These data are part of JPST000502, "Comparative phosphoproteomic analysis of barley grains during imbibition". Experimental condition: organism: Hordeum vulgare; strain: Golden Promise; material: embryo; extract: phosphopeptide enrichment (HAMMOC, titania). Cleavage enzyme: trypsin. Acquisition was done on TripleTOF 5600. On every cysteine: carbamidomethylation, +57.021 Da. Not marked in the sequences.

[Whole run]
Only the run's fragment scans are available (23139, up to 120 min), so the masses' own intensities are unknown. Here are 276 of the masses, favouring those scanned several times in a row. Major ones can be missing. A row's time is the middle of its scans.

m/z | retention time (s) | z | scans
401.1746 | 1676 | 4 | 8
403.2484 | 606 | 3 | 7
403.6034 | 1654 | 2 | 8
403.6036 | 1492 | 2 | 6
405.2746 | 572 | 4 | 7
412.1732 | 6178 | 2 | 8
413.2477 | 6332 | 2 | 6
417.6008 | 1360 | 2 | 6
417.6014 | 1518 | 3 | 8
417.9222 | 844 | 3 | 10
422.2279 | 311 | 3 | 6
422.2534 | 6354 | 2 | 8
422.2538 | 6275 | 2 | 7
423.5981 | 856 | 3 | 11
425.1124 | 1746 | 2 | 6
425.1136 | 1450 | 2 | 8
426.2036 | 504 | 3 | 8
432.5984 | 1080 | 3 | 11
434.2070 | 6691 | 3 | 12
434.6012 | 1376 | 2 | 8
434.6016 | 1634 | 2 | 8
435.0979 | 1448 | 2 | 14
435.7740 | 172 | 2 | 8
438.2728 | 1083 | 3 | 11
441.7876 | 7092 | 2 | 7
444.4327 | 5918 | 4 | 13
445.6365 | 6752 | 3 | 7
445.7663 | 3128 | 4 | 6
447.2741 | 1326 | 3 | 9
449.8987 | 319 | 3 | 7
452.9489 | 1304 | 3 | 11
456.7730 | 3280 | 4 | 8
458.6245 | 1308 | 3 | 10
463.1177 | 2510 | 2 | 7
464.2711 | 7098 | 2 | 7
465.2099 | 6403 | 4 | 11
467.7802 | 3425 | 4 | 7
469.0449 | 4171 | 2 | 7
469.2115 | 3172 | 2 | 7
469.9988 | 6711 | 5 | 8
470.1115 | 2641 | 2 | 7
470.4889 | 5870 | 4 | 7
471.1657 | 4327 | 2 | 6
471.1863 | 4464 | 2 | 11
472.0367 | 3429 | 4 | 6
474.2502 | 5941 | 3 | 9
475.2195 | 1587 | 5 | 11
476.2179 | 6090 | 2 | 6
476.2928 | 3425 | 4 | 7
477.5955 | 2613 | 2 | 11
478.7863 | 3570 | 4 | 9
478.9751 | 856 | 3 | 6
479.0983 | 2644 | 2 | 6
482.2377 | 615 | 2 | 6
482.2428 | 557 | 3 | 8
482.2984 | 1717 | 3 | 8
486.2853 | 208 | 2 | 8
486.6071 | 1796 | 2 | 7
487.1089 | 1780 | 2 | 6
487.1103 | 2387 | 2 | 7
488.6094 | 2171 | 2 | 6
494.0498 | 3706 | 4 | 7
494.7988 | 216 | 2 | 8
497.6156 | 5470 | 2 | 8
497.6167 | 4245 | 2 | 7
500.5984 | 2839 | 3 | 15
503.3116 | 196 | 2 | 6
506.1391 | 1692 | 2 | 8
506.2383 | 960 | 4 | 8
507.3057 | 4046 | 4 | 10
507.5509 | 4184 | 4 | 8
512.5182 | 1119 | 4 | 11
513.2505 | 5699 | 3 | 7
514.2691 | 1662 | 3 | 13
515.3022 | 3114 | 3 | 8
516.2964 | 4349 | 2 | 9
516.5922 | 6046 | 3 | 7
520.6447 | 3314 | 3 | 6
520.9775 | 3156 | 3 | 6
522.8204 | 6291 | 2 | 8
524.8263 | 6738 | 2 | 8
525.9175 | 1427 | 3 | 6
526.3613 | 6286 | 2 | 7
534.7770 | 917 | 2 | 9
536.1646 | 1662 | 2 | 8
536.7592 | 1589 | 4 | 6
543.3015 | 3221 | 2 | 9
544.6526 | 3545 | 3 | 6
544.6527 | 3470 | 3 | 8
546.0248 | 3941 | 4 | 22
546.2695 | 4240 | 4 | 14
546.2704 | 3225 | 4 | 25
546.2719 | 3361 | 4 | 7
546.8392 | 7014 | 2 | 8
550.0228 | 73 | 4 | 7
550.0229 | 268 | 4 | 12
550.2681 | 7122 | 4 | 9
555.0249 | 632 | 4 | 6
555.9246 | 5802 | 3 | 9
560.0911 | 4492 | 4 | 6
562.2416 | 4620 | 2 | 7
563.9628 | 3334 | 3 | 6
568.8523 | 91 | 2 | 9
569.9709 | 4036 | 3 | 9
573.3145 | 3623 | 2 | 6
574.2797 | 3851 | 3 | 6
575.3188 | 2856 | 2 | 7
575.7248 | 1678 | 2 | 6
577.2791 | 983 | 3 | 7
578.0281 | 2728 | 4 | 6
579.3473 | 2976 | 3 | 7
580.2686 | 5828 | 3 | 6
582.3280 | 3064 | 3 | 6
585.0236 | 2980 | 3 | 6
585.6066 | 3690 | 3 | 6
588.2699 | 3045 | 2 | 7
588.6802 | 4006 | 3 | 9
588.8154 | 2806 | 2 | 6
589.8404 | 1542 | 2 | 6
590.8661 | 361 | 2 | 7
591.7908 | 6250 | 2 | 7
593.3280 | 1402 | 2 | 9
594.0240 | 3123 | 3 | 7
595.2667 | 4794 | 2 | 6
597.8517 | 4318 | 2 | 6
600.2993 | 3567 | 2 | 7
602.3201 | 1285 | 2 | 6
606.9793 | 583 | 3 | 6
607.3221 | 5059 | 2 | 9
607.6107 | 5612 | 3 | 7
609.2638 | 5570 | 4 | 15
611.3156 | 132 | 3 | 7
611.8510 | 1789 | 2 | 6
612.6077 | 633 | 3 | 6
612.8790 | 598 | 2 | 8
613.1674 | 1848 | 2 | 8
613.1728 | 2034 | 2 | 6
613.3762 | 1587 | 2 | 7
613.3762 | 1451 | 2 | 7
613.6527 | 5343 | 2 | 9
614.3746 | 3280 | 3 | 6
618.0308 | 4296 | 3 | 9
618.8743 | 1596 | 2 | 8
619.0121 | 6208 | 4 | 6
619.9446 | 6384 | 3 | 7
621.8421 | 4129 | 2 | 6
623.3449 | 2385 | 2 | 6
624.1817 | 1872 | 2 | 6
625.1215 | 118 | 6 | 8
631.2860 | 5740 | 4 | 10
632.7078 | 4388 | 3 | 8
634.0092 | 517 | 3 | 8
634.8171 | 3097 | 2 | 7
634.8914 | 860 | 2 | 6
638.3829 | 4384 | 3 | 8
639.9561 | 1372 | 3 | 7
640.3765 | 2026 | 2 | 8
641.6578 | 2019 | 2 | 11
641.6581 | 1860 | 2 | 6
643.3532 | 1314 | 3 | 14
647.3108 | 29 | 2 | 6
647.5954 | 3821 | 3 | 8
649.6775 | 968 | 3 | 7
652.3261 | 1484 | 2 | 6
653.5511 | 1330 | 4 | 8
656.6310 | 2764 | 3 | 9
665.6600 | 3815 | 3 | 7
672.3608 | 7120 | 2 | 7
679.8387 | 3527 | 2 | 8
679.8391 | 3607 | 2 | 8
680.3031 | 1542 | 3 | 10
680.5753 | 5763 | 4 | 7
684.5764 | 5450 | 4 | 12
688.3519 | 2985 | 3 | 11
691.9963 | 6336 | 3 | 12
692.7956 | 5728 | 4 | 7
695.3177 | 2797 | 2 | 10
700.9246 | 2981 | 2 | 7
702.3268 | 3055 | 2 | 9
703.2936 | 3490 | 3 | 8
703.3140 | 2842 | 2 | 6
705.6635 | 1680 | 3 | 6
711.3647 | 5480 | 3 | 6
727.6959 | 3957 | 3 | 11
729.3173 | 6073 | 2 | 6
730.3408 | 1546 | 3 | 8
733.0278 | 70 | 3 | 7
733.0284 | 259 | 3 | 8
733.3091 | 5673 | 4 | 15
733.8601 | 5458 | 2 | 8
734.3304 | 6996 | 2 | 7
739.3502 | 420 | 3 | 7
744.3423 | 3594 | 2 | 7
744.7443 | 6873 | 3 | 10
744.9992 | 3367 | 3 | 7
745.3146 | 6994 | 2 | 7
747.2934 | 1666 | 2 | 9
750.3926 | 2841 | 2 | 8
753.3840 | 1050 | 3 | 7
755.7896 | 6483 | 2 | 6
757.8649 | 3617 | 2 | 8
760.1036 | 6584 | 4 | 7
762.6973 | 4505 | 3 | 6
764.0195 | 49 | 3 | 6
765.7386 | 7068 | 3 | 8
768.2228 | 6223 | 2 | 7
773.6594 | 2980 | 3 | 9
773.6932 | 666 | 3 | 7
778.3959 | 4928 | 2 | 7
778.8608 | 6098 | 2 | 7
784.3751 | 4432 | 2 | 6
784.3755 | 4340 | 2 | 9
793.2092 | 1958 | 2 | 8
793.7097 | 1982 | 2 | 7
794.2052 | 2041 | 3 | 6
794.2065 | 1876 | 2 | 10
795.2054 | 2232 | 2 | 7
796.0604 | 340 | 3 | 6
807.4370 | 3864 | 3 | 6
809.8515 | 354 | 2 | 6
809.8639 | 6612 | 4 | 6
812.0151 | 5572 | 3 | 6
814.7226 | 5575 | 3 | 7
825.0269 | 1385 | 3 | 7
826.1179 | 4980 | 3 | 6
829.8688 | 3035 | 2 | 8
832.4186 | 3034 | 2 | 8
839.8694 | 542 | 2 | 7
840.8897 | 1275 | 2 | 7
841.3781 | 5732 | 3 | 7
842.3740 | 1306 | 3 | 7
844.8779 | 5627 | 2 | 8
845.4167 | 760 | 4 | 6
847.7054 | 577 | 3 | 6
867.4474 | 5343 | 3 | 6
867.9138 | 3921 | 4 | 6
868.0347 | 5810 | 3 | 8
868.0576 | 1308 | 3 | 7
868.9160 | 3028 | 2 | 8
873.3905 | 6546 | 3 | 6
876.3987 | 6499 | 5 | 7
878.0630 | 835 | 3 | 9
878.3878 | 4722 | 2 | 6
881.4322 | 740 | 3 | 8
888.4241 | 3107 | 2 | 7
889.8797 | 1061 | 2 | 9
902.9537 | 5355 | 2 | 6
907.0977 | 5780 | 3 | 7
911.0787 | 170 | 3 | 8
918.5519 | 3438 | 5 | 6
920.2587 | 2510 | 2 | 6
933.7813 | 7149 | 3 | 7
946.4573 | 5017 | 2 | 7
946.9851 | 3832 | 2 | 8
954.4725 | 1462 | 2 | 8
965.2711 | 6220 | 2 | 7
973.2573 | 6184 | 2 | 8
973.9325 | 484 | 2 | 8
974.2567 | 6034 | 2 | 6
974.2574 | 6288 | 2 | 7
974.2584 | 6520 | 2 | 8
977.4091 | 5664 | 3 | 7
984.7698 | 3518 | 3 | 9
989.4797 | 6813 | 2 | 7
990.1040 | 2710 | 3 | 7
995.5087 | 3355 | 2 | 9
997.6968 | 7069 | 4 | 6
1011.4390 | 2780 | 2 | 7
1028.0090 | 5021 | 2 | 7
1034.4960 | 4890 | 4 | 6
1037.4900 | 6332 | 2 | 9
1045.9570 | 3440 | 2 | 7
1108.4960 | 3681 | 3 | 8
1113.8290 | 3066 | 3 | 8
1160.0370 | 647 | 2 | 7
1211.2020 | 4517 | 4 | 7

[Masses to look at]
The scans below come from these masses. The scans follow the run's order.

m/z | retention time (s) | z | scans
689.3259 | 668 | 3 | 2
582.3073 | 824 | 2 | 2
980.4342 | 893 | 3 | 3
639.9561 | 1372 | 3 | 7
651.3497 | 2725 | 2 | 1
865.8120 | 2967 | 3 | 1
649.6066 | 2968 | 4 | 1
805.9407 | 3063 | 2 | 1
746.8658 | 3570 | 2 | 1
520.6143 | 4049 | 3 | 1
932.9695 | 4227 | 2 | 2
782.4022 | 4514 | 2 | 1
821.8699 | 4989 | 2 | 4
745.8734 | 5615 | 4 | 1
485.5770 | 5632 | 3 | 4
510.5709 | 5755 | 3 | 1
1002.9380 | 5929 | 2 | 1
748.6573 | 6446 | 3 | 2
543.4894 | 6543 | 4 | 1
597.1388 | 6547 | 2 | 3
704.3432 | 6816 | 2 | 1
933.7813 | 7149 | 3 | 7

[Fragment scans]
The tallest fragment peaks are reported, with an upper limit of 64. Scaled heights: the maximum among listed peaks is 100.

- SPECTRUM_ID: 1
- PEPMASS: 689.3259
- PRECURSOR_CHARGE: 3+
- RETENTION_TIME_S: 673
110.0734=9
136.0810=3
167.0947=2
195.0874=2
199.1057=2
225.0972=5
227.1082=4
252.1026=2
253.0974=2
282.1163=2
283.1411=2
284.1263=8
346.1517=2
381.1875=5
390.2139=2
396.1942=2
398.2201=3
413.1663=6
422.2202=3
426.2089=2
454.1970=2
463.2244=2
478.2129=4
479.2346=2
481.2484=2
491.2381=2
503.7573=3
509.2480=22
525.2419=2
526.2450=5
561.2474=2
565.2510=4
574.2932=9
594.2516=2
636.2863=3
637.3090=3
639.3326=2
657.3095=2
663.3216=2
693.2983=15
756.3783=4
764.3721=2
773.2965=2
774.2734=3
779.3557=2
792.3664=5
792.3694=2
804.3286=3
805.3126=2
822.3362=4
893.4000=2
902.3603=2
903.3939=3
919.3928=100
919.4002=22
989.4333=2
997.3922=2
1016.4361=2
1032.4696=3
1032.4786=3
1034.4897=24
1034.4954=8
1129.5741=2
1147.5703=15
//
Candidate sequences:
* SHGVQPGEELLPEGASCGNK [0.99]
Assignments: 110.0734 Imm-H | 195.0874 int(HG) | 225.0972 b2 | 282.1163 b3 | 283.1411 int(QPG) | 284.1263 int(PGE) | 381.1875 b4 | 413.1663 int(PGEE) | 478.2129 y4 | 481.2484 a5 | 491.2381 b5-18 | 509.2480 b5 | 565.2510 y5 | 574.2932 b11^2 | 636.2863 y6 | 639.3326 int(PGEELL) | 663.3216 b7 | 693.2983 y7 | 764.3721 a8 | 779.3557 y15^2 | 792.3664 b8 | 804.3286 y8-18 | 805.3126 y8-17 | 822.3362 y8 | 902.3603 y9-17 | 903.3939 b18^2 | 919.3928 y9 | 1032.4786 y10 | 1034.4897 b10 | 1129.5741 b11-18 | 1147.5703 b11

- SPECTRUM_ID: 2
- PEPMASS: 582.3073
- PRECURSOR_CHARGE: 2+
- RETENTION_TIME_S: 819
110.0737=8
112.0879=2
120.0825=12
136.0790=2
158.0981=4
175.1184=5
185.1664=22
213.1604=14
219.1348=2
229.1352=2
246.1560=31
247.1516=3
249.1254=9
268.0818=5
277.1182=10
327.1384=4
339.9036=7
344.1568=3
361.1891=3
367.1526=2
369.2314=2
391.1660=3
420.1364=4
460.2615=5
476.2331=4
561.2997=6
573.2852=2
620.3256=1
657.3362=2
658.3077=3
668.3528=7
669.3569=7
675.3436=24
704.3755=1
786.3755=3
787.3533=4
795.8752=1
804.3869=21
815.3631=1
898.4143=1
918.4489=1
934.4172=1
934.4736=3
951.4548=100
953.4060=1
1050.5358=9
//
Candidate sequences:
* IVFENTVDAR [0.99]
Assignments: 112.0879 Imm-R-17 | 120.0825 Imm-F | 175.1184 y1 | 185.1664 a2 | 213.1604 b2 | 246.1560 y2 | 249.1254 int(FE-28) | 277.1182 int(FE) | 344.1568 y3-17 | 361.1891 y3 | 476.2331 y8^2 | 561.2997 y5 | 657.3362 y6-18 | 658.3077 y6-17 | 675.3436 y6 | 786.3755 y7-18 | 787.3533 y7-17 | 804.3869 y7 | 918.4489 b8 | 934.4172 y8-17 | 951.4548 y8 | 1050.5358 y9

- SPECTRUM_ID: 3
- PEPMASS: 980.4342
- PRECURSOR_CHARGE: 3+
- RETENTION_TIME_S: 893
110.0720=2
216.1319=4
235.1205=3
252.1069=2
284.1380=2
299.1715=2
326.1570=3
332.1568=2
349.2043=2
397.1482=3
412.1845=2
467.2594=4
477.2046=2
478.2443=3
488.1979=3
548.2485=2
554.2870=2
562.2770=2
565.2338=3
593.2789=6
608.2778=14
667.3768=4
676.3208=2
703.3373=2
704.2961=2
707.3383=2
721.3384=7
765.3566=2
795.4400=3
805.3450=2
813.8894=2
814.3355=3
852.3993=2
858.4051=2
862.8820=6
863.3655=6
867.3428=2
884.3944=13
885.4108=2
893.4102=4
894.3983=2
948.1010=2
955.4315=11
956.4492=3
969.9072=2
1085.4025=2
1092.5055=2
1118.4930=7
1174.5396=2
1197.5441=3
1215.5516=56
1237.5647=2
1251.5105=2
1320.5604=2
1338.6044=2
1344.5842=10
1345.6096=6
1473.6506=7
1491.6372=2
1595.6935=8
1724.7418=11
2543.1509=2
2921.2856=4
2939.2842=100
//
Candidate sequences:
* SKT(ph)PASLQSQETQEEPYAYQDETTK [0.95]
Assignments: 216.1319 b2 | 299.1715 b3-98 | 349.2043 y3 | 397.1482 b3 | 467.2594 b5-98 | 478.2443 y4 | 488.1979 int(ETQE) | 554.2870 b6-98 | 565.2338 b5 | 593.2789 y5 | 608.2778 y10^2 | 667.3768 b7-98 | 703.3373 y6-18 | 704.2961 y6-17 | 721.3384 y6 | 765.3566 b7 | 795.4400 b8-98 | 813.8894 b15-98^2 | 862.8820 b15^2 | 884.3944 y7 | 893.4102 b8 | 955.4315 y8 | 1118.4930 y9 | 1197.5441 y10-18 | 1215.5516 y10 | 1237.5647 b11 | 1320.5604 b12-18 | 1338.6044 b12 | 1344.5842 y11 | 1473.6506 y12 | 1595.6935 b14 | 1724.7418 b15 | 2543.1509 y22 | 2939.2842 p

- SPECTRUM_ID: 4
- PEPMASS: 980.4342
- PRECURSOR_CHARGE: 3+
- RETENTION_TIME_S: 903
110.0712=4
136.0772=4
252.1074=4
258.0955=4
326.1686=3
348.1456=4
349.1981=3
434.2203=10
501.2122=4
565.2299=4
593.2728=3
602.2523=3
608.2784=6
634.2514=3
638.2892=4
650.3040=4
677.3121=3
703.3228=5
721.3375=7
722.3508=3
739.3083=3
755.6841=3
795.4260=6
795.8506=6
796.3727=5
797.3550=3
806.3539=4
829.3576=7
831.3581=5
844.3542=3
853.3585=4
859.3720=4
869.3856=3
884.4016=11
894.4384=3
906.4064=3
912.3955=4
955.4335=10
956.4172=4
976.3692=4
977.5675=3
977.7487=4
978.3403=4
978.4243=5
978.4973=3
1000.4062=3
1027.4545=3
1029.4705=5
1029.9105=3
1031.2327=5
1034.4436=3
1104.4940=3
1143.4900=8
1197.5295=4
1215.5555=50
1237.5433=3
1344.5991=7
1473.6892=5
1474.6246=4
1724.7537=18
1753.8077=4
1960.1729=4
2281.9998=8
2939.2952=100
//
Candidate sequences:
* S(ph)KTPASLQSQETQEEPYAYQDETTK [0.45]
* SKT(ph)PASLQSQETQEEPYAYQDETTK [0.40]
* none of these [0.15]
The doubt is over which residue is modified.
Assignments, assuming the first: 136.0772 Imm-Y | 565.2299 b5 | 593.2728 y5 | 608.2784 y10^2 | 634.2514 b6-18 | 703.3228 y6-18 | 721.3375 y6 | 795.4260 b8-98 | 884.4016 y7 | 955.4335 y8 | 1197.5295 y10-18 | 1215.5555 y10 | 1237.5433 b11 | 1344.5991 y11 | 1724.7537 b15 | 2939.2952 p

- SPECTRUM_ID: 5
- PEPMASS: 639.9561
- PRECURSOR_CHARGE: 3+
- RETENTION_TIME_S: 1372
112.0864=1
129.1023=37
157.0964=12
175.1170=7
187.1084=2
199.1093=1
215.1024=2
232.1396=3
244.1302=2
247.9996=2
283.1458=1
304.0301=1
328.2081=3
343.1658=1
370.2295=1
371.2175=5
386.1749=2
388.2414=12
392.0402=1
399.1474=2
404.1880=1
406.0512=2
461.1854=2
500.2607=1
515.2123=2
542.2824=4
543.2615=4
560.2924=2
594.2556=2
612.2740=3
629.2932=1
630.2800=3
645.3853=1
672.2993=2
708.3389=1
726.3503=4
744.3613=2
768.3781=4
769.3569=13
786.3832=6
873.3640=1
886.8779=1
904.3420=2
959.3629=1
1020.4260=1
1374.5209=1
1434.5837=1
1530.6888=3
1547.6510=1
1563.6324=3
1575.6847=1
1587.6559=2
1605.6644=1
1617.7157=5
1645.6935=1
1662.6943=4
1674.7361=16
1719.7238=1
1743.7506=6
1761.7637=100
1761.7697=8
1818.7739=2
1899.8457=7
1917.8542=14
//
Candidate sequences: unknown

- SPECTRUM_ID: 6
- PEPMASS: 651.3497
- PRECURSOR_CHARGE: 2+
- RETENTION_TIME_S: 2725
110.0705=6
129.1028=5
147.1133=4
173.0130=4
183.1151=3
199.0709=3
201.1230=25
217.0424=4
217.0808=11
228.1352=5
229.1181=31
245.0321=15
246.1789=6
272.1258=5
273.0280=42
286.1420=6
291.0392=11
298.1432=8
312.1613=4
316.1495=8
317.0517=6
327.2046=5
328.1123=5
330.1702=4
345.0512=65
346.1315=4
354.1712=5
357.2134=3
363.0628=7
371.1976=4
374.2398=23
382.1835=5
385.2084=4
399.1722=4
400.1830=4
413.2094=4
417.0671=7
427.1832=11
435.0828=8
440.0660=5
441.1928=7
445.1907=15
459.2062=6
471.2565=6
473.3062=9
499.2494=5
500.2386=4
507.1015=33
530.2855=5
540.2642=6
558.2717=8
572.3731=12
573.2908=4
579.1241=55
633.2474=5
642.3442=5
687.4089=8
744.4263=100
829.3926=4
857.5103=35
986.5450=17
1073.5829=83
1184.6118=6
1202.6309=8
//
Candidate sequences:
* VESEIGDVVGAVK [0.99]
Assignments: 129.1028 y1-18 | 147.1133 y1 | 199.0709 int(ES-18) | 201.1230 a2 | 217.0808 int(ES) | 228.1352 int(VGA) | 229.1181 b2 | 246.1789 y2 | 272.1258 int(GDV) | 286.1420 int(IGD) | 298.1432 b3-18 | 316.1495 b3 | 327.2046 int(VVGA) | 357.2134 y4-17 | 374.2398 y4 | 385.2084 int(IGDV) | 427.1832 b4-18 | 445.1907 b4 | 459.2062 int(ESEI) | 473.3062 y5 | 530.2855 a5 | 540.2642 b5-18 | 558.2717 b5 | 572.3731 y6 | 642.3442 p-18^2 | 687.4089 y7 | 744.4263 y8 | 829.3926 b8 | 857.5103 y9 | 986.5450 y10 | 1073.5829 y11 | 1184.6118 y12-18 | 1202.6309 y12

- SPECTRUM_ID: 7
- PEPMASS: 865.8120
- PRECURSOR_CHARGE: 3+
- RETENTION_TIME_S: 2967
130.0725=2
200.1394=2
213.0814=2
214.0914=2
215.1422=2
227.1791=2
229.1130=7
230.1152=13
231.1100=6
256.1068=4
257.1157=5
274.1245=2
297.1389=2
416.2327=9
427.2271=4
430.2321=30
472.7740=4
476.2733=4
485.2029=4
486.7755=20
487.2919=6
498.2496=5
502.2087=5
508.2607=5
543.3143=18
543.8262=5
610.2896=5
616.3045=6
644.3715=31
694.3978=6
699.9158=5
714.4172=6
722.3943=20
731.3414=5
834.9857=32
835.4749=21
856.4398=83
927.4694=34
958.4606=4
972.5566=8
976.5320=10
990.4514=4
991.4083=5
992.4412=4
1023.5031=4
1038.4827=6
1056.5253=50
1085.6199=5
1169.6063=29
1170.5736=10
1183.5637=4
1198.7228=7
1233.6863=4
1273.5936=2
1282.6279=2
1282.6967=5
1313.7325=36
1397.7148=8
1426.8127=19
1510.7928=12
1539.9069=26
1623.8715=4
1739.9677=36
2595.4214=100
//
Candidate sequences:
* RVHDTIHLLLDLLEAPDPASLEK [0.99]
Assignments: 430.2321 b7^2 | 476.2733 y4 | 486.7755 b8^2 | 508.2607 b4 | 543.3143 b9^2 | 644.3715 y6 | 694.3978 a6 | 722.3943 b6 | 834.9857 b14^2 | 856.4398 y8 | 927.4694 y9 | 972.5566 b8 | 976.5320 b17^2 | 1056.5253 y10 | 1085.6199 b9 | 1169.6063 y11 | 1198.7228 b10 | 1282.6967 y12 | 1313.7325 b11 | 1397.7148 y13 | 1426.8127 b12 | 1510.7928 y14 | 1539.9069 b13 | 1623.8715 y15 | 1739.9677 b15 | 2595.4214 p

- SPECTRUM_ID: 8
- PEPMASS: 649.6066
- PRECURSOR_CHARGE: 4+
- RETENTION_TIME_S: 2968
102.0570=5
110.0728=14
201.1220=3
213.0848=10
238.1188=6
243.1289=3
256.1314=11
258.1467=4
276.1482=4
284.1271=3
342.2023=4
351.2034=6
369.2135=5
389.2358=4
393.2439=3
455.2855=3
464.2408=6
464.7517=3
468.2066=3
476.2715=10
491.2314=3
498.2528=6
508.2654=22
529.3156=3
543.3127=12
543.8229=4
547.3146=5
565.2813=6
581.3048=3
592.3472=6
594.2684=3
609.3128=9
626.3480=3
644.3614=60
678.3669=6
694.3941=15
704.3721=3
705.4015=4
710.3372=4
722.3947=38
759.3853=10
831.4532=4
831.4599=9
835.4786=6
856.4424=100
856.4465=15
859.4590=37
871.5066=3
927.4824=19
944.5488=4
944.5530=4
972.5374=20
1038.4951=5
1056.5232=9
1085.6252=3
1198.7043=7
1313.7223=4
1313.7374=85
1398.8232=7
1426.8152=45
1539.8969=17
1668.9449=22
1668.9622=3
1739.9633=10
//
Same neutral mass as scan 7, in a different charge state and at about the same time. The peaks in common include that scan's b12, b13, b15, y4, y6, y8, y9 and y10.
Candidate sequences:
* RVHDTIHLLLDLLEAPDPASLEK [0.99]
Assignments: 110.0728 Imm-H | 201.1220 int(SL) | 213.0848 int(PD) | 238.1188 int(PAS-18) | 256.1314 int(PAS) | 258.1467 y2-18 | 342.2023 int(LLD) | 369.2135 int(PASL) | 389.2358 y3 | 455.2855 int(LLLD) | 464.2408 y9^2 | 468.2066 int(PDPAS) | 476.2715 y4 | 491.2314 b4-17 | 498.2528 int(PASLE) | 508.2654 b4 | 543.3127 b9^2 | 547.3146 y5 | 609.3128 b5 | 626.3480 y6-18 | 644.3614 y6 | 704.3721 b6-18 | 705.4015 b12-17^2 | 722.3947 b6 | 759.3853 y7 | 831.4599 a7 | 856.4424 y8 | 859.4590 b7 | 927.4824 y9 | 944.5488 a8 | 972.5374 b8 | 1038.4951 y10-18 | 1056.5232 y10 | 1085.6252 b9 | 1198.7043 b10 | 1313.7374 b11 | 1398.8232 a12 | 1426.8152 b12 | 1539.8969 b13 | 1668.9449 b14 | 1739.9633 b15

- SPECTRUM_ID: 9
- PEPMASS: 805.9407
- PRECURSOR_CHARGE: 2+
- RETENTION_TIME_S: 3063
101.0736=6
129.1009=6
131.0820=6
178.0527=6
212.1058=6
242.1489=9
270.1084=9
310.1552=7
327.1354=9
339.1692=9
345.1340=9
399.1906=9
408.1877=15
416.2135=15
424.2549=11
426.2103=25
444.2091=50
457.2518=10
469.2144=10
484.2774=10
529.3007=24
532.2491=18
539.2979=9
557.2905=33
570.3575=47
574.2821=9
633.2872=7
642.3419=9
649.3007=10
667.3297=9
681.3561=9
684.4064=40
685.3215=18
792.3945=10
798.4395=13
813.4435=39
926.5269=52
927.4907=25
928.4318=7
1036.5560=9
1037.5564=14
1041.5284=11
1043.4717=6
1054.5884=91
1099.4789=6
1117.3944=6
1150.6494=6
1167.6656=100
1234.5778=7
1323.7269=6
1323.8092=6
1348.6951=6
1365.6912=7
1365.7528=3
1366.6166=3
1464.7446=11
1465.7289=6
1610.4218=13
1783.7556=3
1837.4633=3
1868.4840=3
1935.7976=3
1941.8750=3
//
Candidate sequences:
* GTEGVIQIENPNLVK [0.99]
Assignments: 129.1009 y1-18 | 131.0820 a2 | 242.1489 int(IQ) | 270.1084 b3-18 | 327.1354 b4-18 | 345.1340 b4 | 416.2135 a5 | 424.2549 int(PNLV) | 444.2091 b5 | 484.2774 int(IQIE) | 557.2905 b6 | 570.3575 y5 | 667.3297 b7-18 | 684.4064 y6 | 798.4395 b8 | 813.4435 y7 | 926.5269 y8 | 927.4907 b9 | 1037.5564 y9-17 | 1041.5284 b10 | 1054.5884 y9 | 1150.6494 y10-17 | 1167.6656 y10 | 1348.6951 b13-17 | 1365.6912 b13 | 1464.7446 b14

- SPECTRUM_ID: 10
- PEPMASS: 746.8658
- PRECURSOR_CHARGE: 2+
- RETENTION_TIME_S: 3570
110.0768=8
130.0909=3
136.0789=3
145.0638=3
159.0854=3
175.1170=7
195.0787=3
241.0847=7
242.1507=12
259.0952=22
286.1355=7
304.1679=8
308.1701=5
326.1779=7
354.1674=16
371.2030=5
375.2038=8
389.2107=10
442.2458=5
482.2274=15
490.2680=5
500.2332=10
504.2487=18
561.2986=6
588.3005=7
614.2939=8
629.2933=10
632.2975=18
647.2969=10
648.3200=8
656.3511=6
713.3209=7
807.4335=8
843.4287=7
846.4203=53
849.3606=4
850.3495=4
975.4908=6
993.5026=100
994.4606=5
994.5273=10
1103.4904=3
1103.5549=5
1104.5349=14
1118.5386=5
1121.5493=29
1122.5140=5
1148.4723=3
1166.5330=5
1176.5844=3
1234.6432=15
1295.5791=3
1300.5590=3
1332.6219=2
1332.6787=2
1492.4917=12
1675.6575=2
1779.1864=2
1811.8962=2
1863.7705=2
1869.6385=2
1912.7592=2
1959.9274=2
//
Candidate sequences:
* EELQFTLQEAER [0.99]
Assignments: 175.1170 y1 | 241.0847 b2-18 | 242.1507 int(LQ) | 259.0952 b2 | 354.1674 b3-18 | 375.2038 y3 | 482.2274 b4-18 | 490.2680 int(LQFT) | 500.2332 b4 | 504.2487 y4 | 614.2939 y5-18 | 629.2933 b5-18 | 632.2975 y5 | 647.2969 b5 | 843.4287 b7-18 | 846.4203 y7 | 975.4908 y8-18 | 993.5026 y8 | 1103.5549 y9-18 | 1104.5349 y9-17 | 1118.5386 b9 | 1121.5493 y9 | 1234.6432 y10

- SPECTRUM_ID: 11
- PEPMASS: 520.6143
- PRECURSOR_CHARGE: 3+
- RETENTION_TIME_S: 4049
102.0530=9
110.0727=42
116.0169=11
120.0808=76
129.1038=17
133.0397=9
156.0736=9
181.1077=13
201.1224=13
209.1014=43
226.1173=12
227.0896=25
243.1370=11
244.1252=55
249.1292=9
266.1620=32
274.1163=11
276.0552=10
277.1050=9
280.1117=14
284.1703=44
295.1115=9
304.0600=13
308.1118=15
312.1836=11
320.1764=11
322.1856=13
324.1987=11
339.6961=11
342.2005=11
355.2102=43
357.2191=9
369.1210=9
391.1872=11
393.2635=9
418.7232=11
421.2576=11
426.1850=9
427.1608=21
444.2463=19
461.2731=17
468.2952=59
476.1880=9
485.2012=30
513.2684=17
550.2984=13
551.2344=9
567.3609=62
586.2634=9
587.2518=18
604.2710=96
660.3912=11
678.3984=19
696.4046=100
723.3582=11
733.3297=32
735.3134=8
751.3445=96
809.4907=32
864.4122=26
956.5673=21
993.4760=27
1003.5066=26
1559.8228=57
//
Candidate sequences:
* KDSLCFIEVIAHK [0.99]
Assignments: 110.0727 Imm-H | 120.0808 Imm-F | 129.1038 y1-18 | 181.1077 int(AH-28) | 201.1224 int(SL) | 209.1014 int(AH) | 226.1173 b2-18 | 244.1252 b2 | 266.1620 y2-18 | 284.1703 y2 | 322.1856 int(IAH) | 339.6961 y6-18^2 | 342.2005 int(IEV) | 355.2102 y3 | 421.2576 int(VIAH) | 444.2463 b4 | 468.2952 y4 | 567.3609 y5 | 586.2634 b5-18 | 587.2518 b5-17 | 604.2710 b5 | 678.3984 y6-18 | 696.4046 y6 | 733.3297 b6-18 | 751.3445 b6 | 809.4907 y7 | 864.4122 b7 | 956.5673 y8 | 993.4760 b8 | 1559.8228 p

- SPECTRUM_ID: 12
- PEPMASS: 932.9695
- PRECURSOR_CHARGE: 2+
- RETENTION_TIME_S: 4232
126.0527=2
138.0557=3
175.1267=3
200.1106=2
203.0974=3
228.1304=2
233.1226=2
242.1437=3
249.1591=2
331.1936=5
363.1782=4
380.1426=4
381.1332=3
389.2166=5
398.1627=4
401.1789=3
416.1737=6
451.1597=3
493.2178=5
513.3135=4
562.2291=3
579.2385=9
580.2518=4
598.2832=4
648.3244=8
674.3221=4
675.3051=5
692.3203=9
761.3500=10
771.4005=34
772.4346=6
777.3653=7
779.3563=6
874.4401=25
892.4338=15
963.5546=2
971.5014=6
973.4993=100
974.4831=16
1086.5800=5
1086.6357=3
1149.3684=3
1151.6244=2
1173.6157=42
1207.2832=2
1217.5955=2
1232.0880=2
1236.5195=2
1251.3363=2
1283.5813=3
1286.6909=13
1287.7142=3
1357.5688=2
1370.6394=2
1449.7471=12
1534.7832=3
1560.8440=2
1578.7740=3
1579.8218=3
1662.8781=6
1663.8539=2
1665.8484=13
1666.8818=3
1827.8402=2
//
Candidate sequences:
* AQSEYISIPVEGPYKPS [0.99]
Assignments: 203.0974 y2 | 331.1936 y3 | 380.1426 int(SEY) | 389.2166 int(PYK) | 398.1627 b4-18 | 416.1737 b4 | 579.2385 b5 | 648.3244 y6 | 674.3221 b6-18 | 675.3051 b6-17 | 692.3203 b6 | 761.3500 b7-18 | 777.3653 y7 | 779.3563 b7 | 874.4401 b8-18 | 892.4338 b8 | 971.5014 b9-18 | 973.4993 y9 | 1086.5800 y10 | 1173.6157 y11 | 1217.5955 b11 | 1286.6909 y12 | 1449.7471 y13 | 1578.7740 y14 | 1665.8484 y15

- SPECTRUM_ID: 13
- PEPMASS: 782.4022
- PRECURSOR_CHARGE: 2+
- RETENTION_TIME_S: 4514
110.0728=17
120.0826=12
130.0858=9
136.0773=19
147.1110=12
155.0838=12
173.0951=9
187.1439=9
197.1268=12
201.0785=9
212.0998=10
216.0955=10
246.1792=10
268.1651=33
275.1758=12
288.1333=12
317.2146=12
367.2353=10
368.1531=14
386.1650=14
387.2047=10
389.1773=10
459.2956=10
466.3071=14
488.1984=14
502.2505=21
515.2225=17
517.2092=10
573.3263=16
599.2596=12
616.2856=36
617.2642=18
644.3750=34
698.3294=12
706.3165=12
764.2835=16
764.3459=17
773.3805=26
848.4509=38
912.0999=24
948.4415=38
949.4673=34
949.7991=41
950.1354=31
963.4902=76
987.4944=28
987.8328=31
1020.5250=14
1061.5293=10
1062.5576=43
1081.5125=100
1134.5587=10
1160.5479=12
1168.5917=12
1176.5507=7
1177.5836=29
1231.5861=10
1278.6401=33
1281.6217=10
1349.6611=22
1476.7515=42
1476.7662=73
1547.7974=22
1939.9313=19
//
Candidate sequences:
* ITATDVDGFANALQK [0.99]
Assignments: 120.0826 Imm-F | 130.0858 y1-17 | 147.1110 y1 | 187.1439 a2 | 197.1268 b2-18 | 268.1651 b3-18 | 275.1758 y2 | 459.2956 y4 | 502.2505 b5 | 573.3263 y5 | 644.3750 y6 | 698.3294 b7-18 | 773.3805 b8 | 848.4509 y8 | 963.4902 y9 | 1062.5576 y10 | 1160.5479 y11-17 | 1176.5507 b12 | 1177.5836 y11 | 1278.6401 y12 | 1349.6611 y13

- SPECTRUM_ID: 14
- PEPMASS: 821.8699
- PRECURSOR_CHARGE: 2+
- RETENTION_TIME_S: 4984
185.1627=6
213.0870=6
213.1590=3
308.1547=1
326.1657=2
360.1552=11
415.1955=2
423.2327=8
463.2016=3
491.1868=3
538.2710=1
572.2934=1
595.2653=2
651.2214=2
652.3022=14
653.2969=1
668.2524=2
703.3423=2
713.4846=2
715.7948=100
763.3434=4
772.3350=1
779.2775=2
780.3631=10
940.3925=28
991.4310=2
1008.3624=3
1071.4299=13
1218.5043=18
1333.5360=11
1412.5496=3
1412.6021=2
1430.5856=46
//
Candidate sequences:
* VIPDFMCQGGDFTR [0.99]
Assignments: 185.1627 a2 | 213.0870 int(PD) | 213.1590 b2 | 360.1552 int(PDF) | 423.2327 y3 | 538.2710 y4 | 651.2214 int(PDFMC) | 652.3022 y6 | 703.3423 b6 | 715.7948 y12^2 | 763.3434 y7-17 | 772.3350 y13^2 | 780.3631 y7 | 940.3925 y8 | 991.4310 b8 | 1071.4299 y9 | 1218.5043 y10 | 1333.5360 y11 | 1412.5496 y12-18 | 1430.5856 y12

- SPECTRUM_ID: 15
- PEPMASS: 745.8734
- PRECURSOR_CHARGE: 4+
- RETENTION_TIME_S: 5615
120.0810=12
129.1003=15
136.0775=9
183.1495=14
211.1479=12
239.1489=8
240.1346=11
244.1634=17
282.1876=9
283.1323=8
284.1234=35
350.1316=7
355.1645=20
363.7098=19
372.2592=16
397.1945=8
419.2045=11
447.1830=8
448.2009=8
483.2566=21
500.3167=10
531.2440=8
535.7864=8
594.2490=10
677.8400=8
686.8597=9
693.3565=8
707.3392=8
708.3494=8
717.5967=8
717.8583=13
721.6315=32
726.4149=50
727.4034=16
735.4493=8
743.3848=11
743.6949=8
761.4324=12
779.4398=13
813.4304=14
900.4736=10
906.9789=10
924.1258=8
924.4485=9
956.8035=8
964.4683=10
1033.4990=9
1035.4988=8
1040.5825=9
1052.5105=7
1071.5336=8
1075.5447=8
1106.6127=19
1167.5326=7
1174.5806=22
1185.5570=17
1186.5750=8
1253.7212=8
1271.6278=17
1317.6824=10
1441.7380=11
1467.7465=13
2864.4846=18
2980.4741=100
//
Candidate sequences:
* LPADYFPDRVPITIVDT(ph)SSSPEQKPK [0.50]
* LPADYFPDRVPITIVDTS(ph)SSPEQKPK [0.45]
The doubt is over which residue is modified.
Assignments, assuming the first: 120.0810 Imm-F | 129.1003 y1-18 | 136.0775 Imm-Y | 183.1495 a2 | 211.1479 b2 | 244.1634 y2 | 284.1234 int(PAD) | 350.1316 int(ADY) | 363.7098 y6^2 | 372.2592 y3 | 447.1830 int(PADY) | 483.2566 int(PEQK) | 500.3167 y4 | 535.7864 y10-98^2 | 594.2490 int(PADYF) | 707.3392 b6 | 717.5967 y25^4 | 726.4149 y6 | 743.3848 b13^2 | 813.4304 y7 | 900.4736 y8 | 906.9789 b16^2 | 924.1258 y24^3 | 1174.5806 b10 | 1185.5570 y11-98 | 1271.6278 b11 | 1467.7465 b13-18 | 2980.4741 p

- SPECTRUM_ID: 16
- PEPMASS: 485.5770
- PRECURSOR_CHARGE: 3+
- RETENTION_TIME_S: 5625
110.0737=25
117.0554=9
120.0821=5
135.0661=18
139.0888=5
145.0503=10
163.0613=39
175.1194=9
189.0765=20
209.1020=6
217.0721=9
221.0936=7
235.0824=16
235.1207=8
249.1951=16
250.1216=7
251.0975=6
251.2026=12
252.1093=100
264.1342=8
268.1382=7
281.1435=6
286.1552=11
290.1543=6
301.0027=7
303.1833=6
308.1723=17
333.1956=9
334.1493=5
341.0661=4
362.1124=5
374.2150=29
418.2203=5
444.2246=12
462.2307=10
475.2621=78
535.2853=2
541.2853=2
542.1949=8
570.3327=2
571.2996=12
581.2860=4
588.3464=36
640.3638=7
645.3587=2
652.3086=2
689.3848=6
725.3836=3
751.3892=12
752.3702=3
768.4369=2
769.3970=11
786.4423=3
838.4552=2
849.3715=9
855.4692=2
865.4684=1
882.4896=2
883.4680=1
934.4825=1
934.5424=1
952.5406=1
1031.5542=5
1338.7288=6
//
Candidate sequences:
* VAHPPS(ph)PTLTAQR [0.99]
Assignments: 110.0737 Imm-H | 175.1194 y1 | 286.1552 y2-17 | 308.1723 b3 | 362.1124 int(PPS(ph)) | 374.2150 y3 | 475.2621 y4 | 570.3327 y5-18 | 571.2996 b6-98 | 588.3464 y5 | 768.4369 y7-18 | 769.3970 b8-98 | 786.4423 y7 | 849.3715 b8-18 | 855.4692 y8-98 | 882.4896 b9-98

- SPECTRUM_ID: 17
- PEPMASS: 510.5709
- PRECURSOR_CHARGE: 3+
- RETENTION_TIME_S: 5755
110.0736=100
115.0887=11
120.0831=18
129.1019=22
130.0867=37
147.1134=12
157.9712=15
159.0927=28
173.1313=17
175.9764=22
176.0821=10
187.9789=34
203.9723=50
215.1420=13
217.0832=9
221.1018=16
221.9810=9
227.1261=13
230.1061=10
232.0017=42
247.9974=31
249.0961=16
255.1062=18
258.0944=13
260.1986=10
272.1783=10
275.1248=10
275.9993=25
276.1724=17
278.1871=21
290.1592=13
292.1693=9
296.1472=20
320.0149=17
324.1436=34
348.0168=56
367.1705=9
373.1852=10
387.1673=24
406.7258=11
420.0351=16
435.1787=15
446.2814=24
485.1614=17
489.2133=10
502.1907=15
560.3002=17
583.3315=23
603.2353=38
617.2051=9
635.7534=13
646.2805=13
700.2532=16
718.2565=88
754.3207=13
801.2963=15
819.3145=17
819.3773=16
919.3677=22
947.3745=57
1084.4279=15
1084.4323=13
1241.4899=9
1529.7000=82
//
Candidate sequences:
* TDRDDDTQHWIK [0.99]
Assignments: 110.0736 Imm-H | 129.1019 y1-18 | 130.0867 y1-17 | 147.1134 y1 | 159.0927 Imm-W | 217.0832 b2 | 260.1986 y2 | 292.1693 y4^2 | 373.1852 b3 | 406.7258 y6^2 | 446.2814 y3 | 502.1907 int(DRDD) | 583.3315 y4 | 603.2353 b5 | 635.7534 b10^2 | 700.2532 b6-18 | 718.2565 b6 | 801.2963 b7-18 | 819.3145 b7 | 947.3745 b8 | 1084.4279 b9 | 1529.7000 p

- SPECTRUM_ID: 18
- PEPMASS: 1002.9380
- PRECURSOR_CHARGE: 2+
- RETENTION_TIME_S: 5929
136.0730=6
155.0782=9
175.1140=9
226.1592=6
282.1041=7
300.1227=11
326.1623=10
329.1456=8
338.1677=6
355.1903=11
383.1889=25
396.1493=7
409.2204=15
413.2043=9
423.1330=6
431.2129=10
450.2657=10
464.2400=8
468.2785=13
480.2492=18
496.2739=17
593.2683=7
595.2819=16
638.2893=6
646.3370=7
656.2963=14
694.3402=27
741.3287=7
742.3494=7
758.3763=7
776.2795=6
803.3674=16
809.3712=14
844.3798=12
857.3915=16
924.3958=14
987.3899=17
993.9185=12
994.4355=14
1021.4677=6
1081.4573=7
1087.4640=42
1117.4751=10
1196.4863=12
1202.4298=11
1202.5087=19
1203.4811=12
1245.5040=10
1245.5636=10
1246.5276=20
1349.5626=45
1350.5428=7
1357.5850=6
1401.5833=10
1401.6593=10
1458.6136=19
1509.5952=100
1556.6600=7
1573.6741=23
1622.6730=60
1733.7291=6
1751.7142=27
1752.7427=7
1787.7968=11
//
Candidate sequences:
* GPVEICFDYDDVDAAYR [0.99]
Assignments: 136.0730 Imm-Y | 155.0782 b2 | 226.1592 a3 | 383.1889 b4 | 409.2204 y3 | 423.1330 int(CFD) | 468.2785 a5 | 480.2492 y4 | 496.2739 b5 | 595.2819 y5 | 638.2893 b6-18 | 656.2963 b6 | 694.3402 y6 | 803.3674 b7 | 809.3712 y7 | 924.3958 y8 | 993.9185 p-18^2 | 994.4355 p-17^2 | 1081.4573 b9 | 1087.4640 y9 | 1196.4863 b10 | 1202.5087 y10 | 1349.5626 y11 | 1509.5952 y12 | 1622.6730 y13 | 1733.7291 y14-18 | 1751.7142 y14

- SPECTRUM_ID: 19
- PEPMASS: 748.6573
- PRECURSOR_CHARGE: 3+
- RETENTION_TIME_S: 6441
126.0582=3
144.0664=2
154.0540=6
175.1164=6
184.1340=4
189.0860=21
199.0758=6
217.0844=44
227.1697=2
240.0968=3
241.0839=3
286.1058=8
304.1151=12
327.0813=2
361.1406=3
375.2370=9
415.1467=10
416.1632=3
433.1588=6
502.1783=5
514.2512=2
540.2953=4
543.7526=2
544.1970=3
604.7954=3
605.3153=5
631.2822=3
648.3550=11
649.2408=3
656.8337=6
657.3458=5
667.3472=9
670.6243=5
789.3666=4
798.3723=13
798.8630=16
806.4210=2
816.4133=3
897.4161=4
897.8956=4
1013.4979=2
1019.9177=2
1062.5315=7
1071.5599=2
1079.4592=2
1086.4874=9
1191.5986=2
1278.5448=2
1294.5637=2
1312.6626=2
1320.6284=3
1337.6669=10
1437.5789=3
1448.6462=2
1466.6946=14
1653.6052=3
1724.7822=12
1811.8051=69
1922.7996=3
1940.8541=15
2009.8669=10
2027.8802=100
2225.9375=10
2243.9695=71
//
Candidate sequences:
* SESESEEEEEQQRYETVR [0.99]
Assignments: 175.1164 y1 | 189.0860 a2 | 199.0758 b2-18 | 217.0844 b2 | 286.1058 b3-18 | 304.1151 b3 | 375.2370 y3 | 415.1467 b4-18 | 433.1588 b4 | 502.1783 b5-18 | 540.2953 y8^2 | 604.7954 y9^2 | 649.2408 b6 | 667.3472 y5 | 789.3666 y12-18^2 | 798.3723 y12^2 | 806.4210 y6-17 | 897.4161 y14-18^2 | 897.8956 y14-17^2 | 1062.5315 y8-17 | 1191.5986 y9-17 | 1320.6284 y10-17 | 1337.6669 y10 | 1466.6946 y11 | 1724.7822 y13 | 1811.8051 y14 | 1922.7996 y15-18 | 1940.8541 y15 | 2009.8669 y16-18 | 2027.8802 y16 | 2243.9695 p

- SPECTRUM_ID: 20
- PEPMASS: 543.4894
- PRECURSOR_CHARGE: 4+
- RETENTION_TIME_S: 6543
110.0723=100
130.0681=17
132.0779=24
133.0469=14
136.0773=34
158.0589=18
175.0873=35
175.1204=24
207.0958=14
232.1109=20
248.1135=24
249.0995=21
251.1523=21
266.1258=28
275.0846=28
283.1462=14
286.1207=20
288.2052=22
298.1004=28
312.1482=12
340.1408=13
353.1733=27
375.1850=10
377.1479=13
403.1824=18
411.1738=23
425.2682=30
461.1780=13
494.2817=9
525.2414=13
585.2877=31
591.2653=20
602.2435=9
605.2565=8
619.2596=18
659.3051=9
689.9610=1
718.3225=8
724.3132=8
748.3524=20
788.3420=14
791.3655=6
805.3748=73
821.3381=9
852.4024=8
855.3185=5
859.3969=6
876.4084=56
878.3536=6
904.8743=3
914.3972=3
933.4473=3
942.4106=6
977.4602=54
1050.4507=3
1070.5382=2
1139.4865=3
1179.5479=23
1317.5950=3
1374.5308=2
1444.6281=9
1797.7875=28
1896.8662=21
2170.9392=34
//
Candidate sequences:
* NCVSEHGAHW(ox)TAGYCHLR [0.80]
* none of these [0.20]
Assignments: 110.0723 Imm-H | 136.0773 Imm-Y | 175.1204 y1 | 251.1523 int(HL) | 266.1258 int(HGA) | 275.0846 b2 | 288.2052 y2 | 312.1482 int(HW(ox)-28) | 340.1408 int(HW(ox)) | 403.1824 int(HGAH) | 425.2682 y3 | 461.1780 b4 | 585.2877 y4 | 724.3132 p^3 | 748.3524 y5 | 788.3420 y6-17 | 791.3655 y13^2 | 805.3748 y6 | 859.3969 y7-17 | 876.4084 y7 | 977.4602 y8 | 1179.5479 y9 | 1444.6281 y12 | 1797.7875 y15 | 1896.8662 y16 | 2170.9392 p

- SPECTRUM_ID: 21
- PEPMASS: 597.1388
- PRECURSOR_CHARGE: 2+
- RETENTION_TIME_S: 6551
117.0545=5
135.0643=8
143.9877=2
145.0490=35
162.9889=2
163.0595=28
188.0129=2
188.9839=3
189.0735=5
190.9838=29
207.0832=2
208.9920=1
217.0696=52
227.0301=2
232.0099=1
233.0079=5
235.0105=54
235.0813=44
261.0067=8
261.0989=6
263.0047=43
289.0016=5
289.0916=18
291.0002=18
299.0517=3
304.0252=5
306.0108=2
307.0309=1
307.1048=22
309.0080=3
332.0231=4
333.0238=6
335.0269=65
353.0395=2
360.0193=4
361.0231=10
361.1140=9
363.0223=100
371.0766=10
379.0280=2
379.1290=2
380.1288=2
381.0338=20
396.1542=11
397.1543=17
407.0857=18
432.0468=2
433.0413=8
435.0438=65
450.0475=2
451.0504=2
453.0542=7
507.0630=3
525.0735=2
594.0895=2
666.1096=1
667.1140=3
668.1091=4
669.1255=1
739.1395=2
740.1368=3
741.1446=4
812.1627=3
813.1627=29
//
Candidate sequences: unidentified

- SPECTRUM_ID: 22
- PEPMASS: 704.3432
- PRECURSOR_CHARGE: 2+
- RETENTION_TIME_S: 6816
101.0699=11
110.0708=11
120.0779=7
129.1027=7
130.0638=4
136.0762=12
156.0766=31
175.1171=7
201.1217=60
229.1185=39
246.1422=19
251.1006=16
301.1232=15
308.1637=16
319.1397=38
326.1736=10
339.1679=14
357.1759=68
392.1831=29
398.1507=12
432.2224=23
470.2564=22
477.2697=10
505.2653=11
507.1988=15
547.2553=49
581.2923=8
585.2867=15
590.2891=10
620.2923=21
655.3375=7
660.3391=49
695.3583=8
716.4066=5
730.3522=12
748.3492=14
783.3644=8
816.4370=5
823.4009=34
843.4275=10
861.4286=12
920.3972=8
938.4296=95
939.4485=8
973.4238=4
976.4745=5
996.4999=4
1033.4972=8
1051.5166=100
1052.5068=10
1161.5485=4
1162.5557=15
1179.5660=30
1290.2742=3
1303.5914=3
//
Candidate sequences:
* DLQLDYIDLYH [0.99]
Assignments: 101.0699 Imm-Q | 110.0708 Imm-H | 136.0762 Imm-Y | 156.0766 y1 | 201.1217 a2 | 229.1185 b2 | 319.1397 y2 | 339.1679 b3-18 | 357.1759 b3 | 392.1831 int(LDY) | 432.2224 y3 | 470.2564 b4 | 505.2653 int(LDYI) | 547.2553 y4 | 581.2923 y9-18^2 | 585.2867 b5 | 590.2891 y9^2 | 660.3391 y5 | 730.3522 b6-18 | 748.3492 b6 | 823.4009 y6 | 843.4275 b7-18 | 861.4286 b7 | 920.3972 y7-18 | 938.4296 y7 | 976.4745 b8 | 1033.4972 y8-18 | 1051.5166 y8 | 1161.5485 y9-18 | 1162.5557 y9-17 | 1179.5660 y9

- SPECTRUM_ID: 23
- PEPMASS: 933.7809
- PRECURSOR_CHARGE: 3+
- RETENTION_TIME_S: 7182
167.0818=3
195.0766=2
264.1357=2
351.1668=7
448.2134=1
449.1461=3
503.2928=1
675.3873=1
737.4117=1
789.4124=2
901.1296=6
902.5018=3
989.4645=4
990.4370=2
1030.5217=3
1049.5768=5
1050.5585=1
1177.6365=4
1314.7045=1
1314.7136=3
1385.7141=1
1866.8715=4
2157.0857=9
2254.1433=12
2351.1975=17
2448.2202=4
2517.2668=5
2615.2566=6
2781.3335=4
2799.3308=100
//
Candidate sequences:
* PS(ph)PSPPPPASGAQYAHQFLNTALSQR [0.65]
* PSPS(ph)PPPPASGAQYAHQFLNTALSQR [0.30]
The doubt is over which residue is modified.
Assignments, assuming the first: 167.0818 b2-98 | 264.1357 b3-98 | 351.1668 b4-98 | 448.2134 b5-98 | 449.1461 b4 | 503.2928 y4 | 675.3873 y6 | 789.4124 y7 | 901.1296 p-98^3 | 902.5018 y8 | 1030.5217 y19^2 | 1049.5768 y9 | 1177.6365 y10 | 1314.7045 y11 | 1385.7141 y12 | 2157.0857 y20 | 2254.1433 y21 | 2351.1975 y22 | 2517.2668 y24-18 | 2799.3308 p

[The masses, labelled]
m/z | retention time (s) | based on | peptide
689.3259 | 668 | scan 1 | SHGVQPGEELLPEGASCGNK
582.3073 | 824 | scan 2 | IVFENTVDAR
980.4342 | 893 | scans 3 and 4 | SKT(ph)PASLQSQETQEEPYAYQDETTK
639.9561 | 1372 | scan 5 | not assigned
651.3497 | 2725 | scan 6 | VESEIGDVVGAVK
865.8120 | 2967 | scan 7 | RVHDTIHLLLDLLEAPDPASLEK
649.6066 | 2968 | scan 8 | RVHDTIHLLLDLLEAPDPASLEK
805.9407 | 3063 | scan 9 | GTEGVIQIENPNLVK
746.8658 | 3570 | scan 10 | EELQFTLQEAER
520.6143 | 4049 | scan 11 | KDSLCFIEVIAHK
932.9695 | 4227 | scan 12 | AQSEYISIPVEGPYKPS
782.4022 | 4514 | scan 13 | ITATDVDGFANALQK
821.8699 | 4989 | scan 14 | VIPDFMCQGGDFTR
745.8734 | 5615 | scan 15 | LPADYFPDRVPITIVDT(ph)SSSPEQKPK (site uncertain)
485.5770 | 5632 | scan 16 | VAHPPS(ph)PTLTAQR
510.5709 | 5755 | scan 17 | TDRDDDTQHWIK
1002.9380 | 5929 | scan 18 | GPVEICFDYDDVDAAYR
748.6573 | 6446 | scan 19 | SESESEEEEEQQRYETVR
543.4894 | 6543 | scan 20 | NCVSEHGAHW(ox)TAGYCHLR (uncertain)
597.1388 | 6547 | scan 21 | not assigned
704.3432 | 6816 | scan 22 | DLQLDYIDLYH
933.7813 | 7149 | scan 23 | PS(ph)PSPPPPASGAQYAHQFLNTALSQR (site uncertain)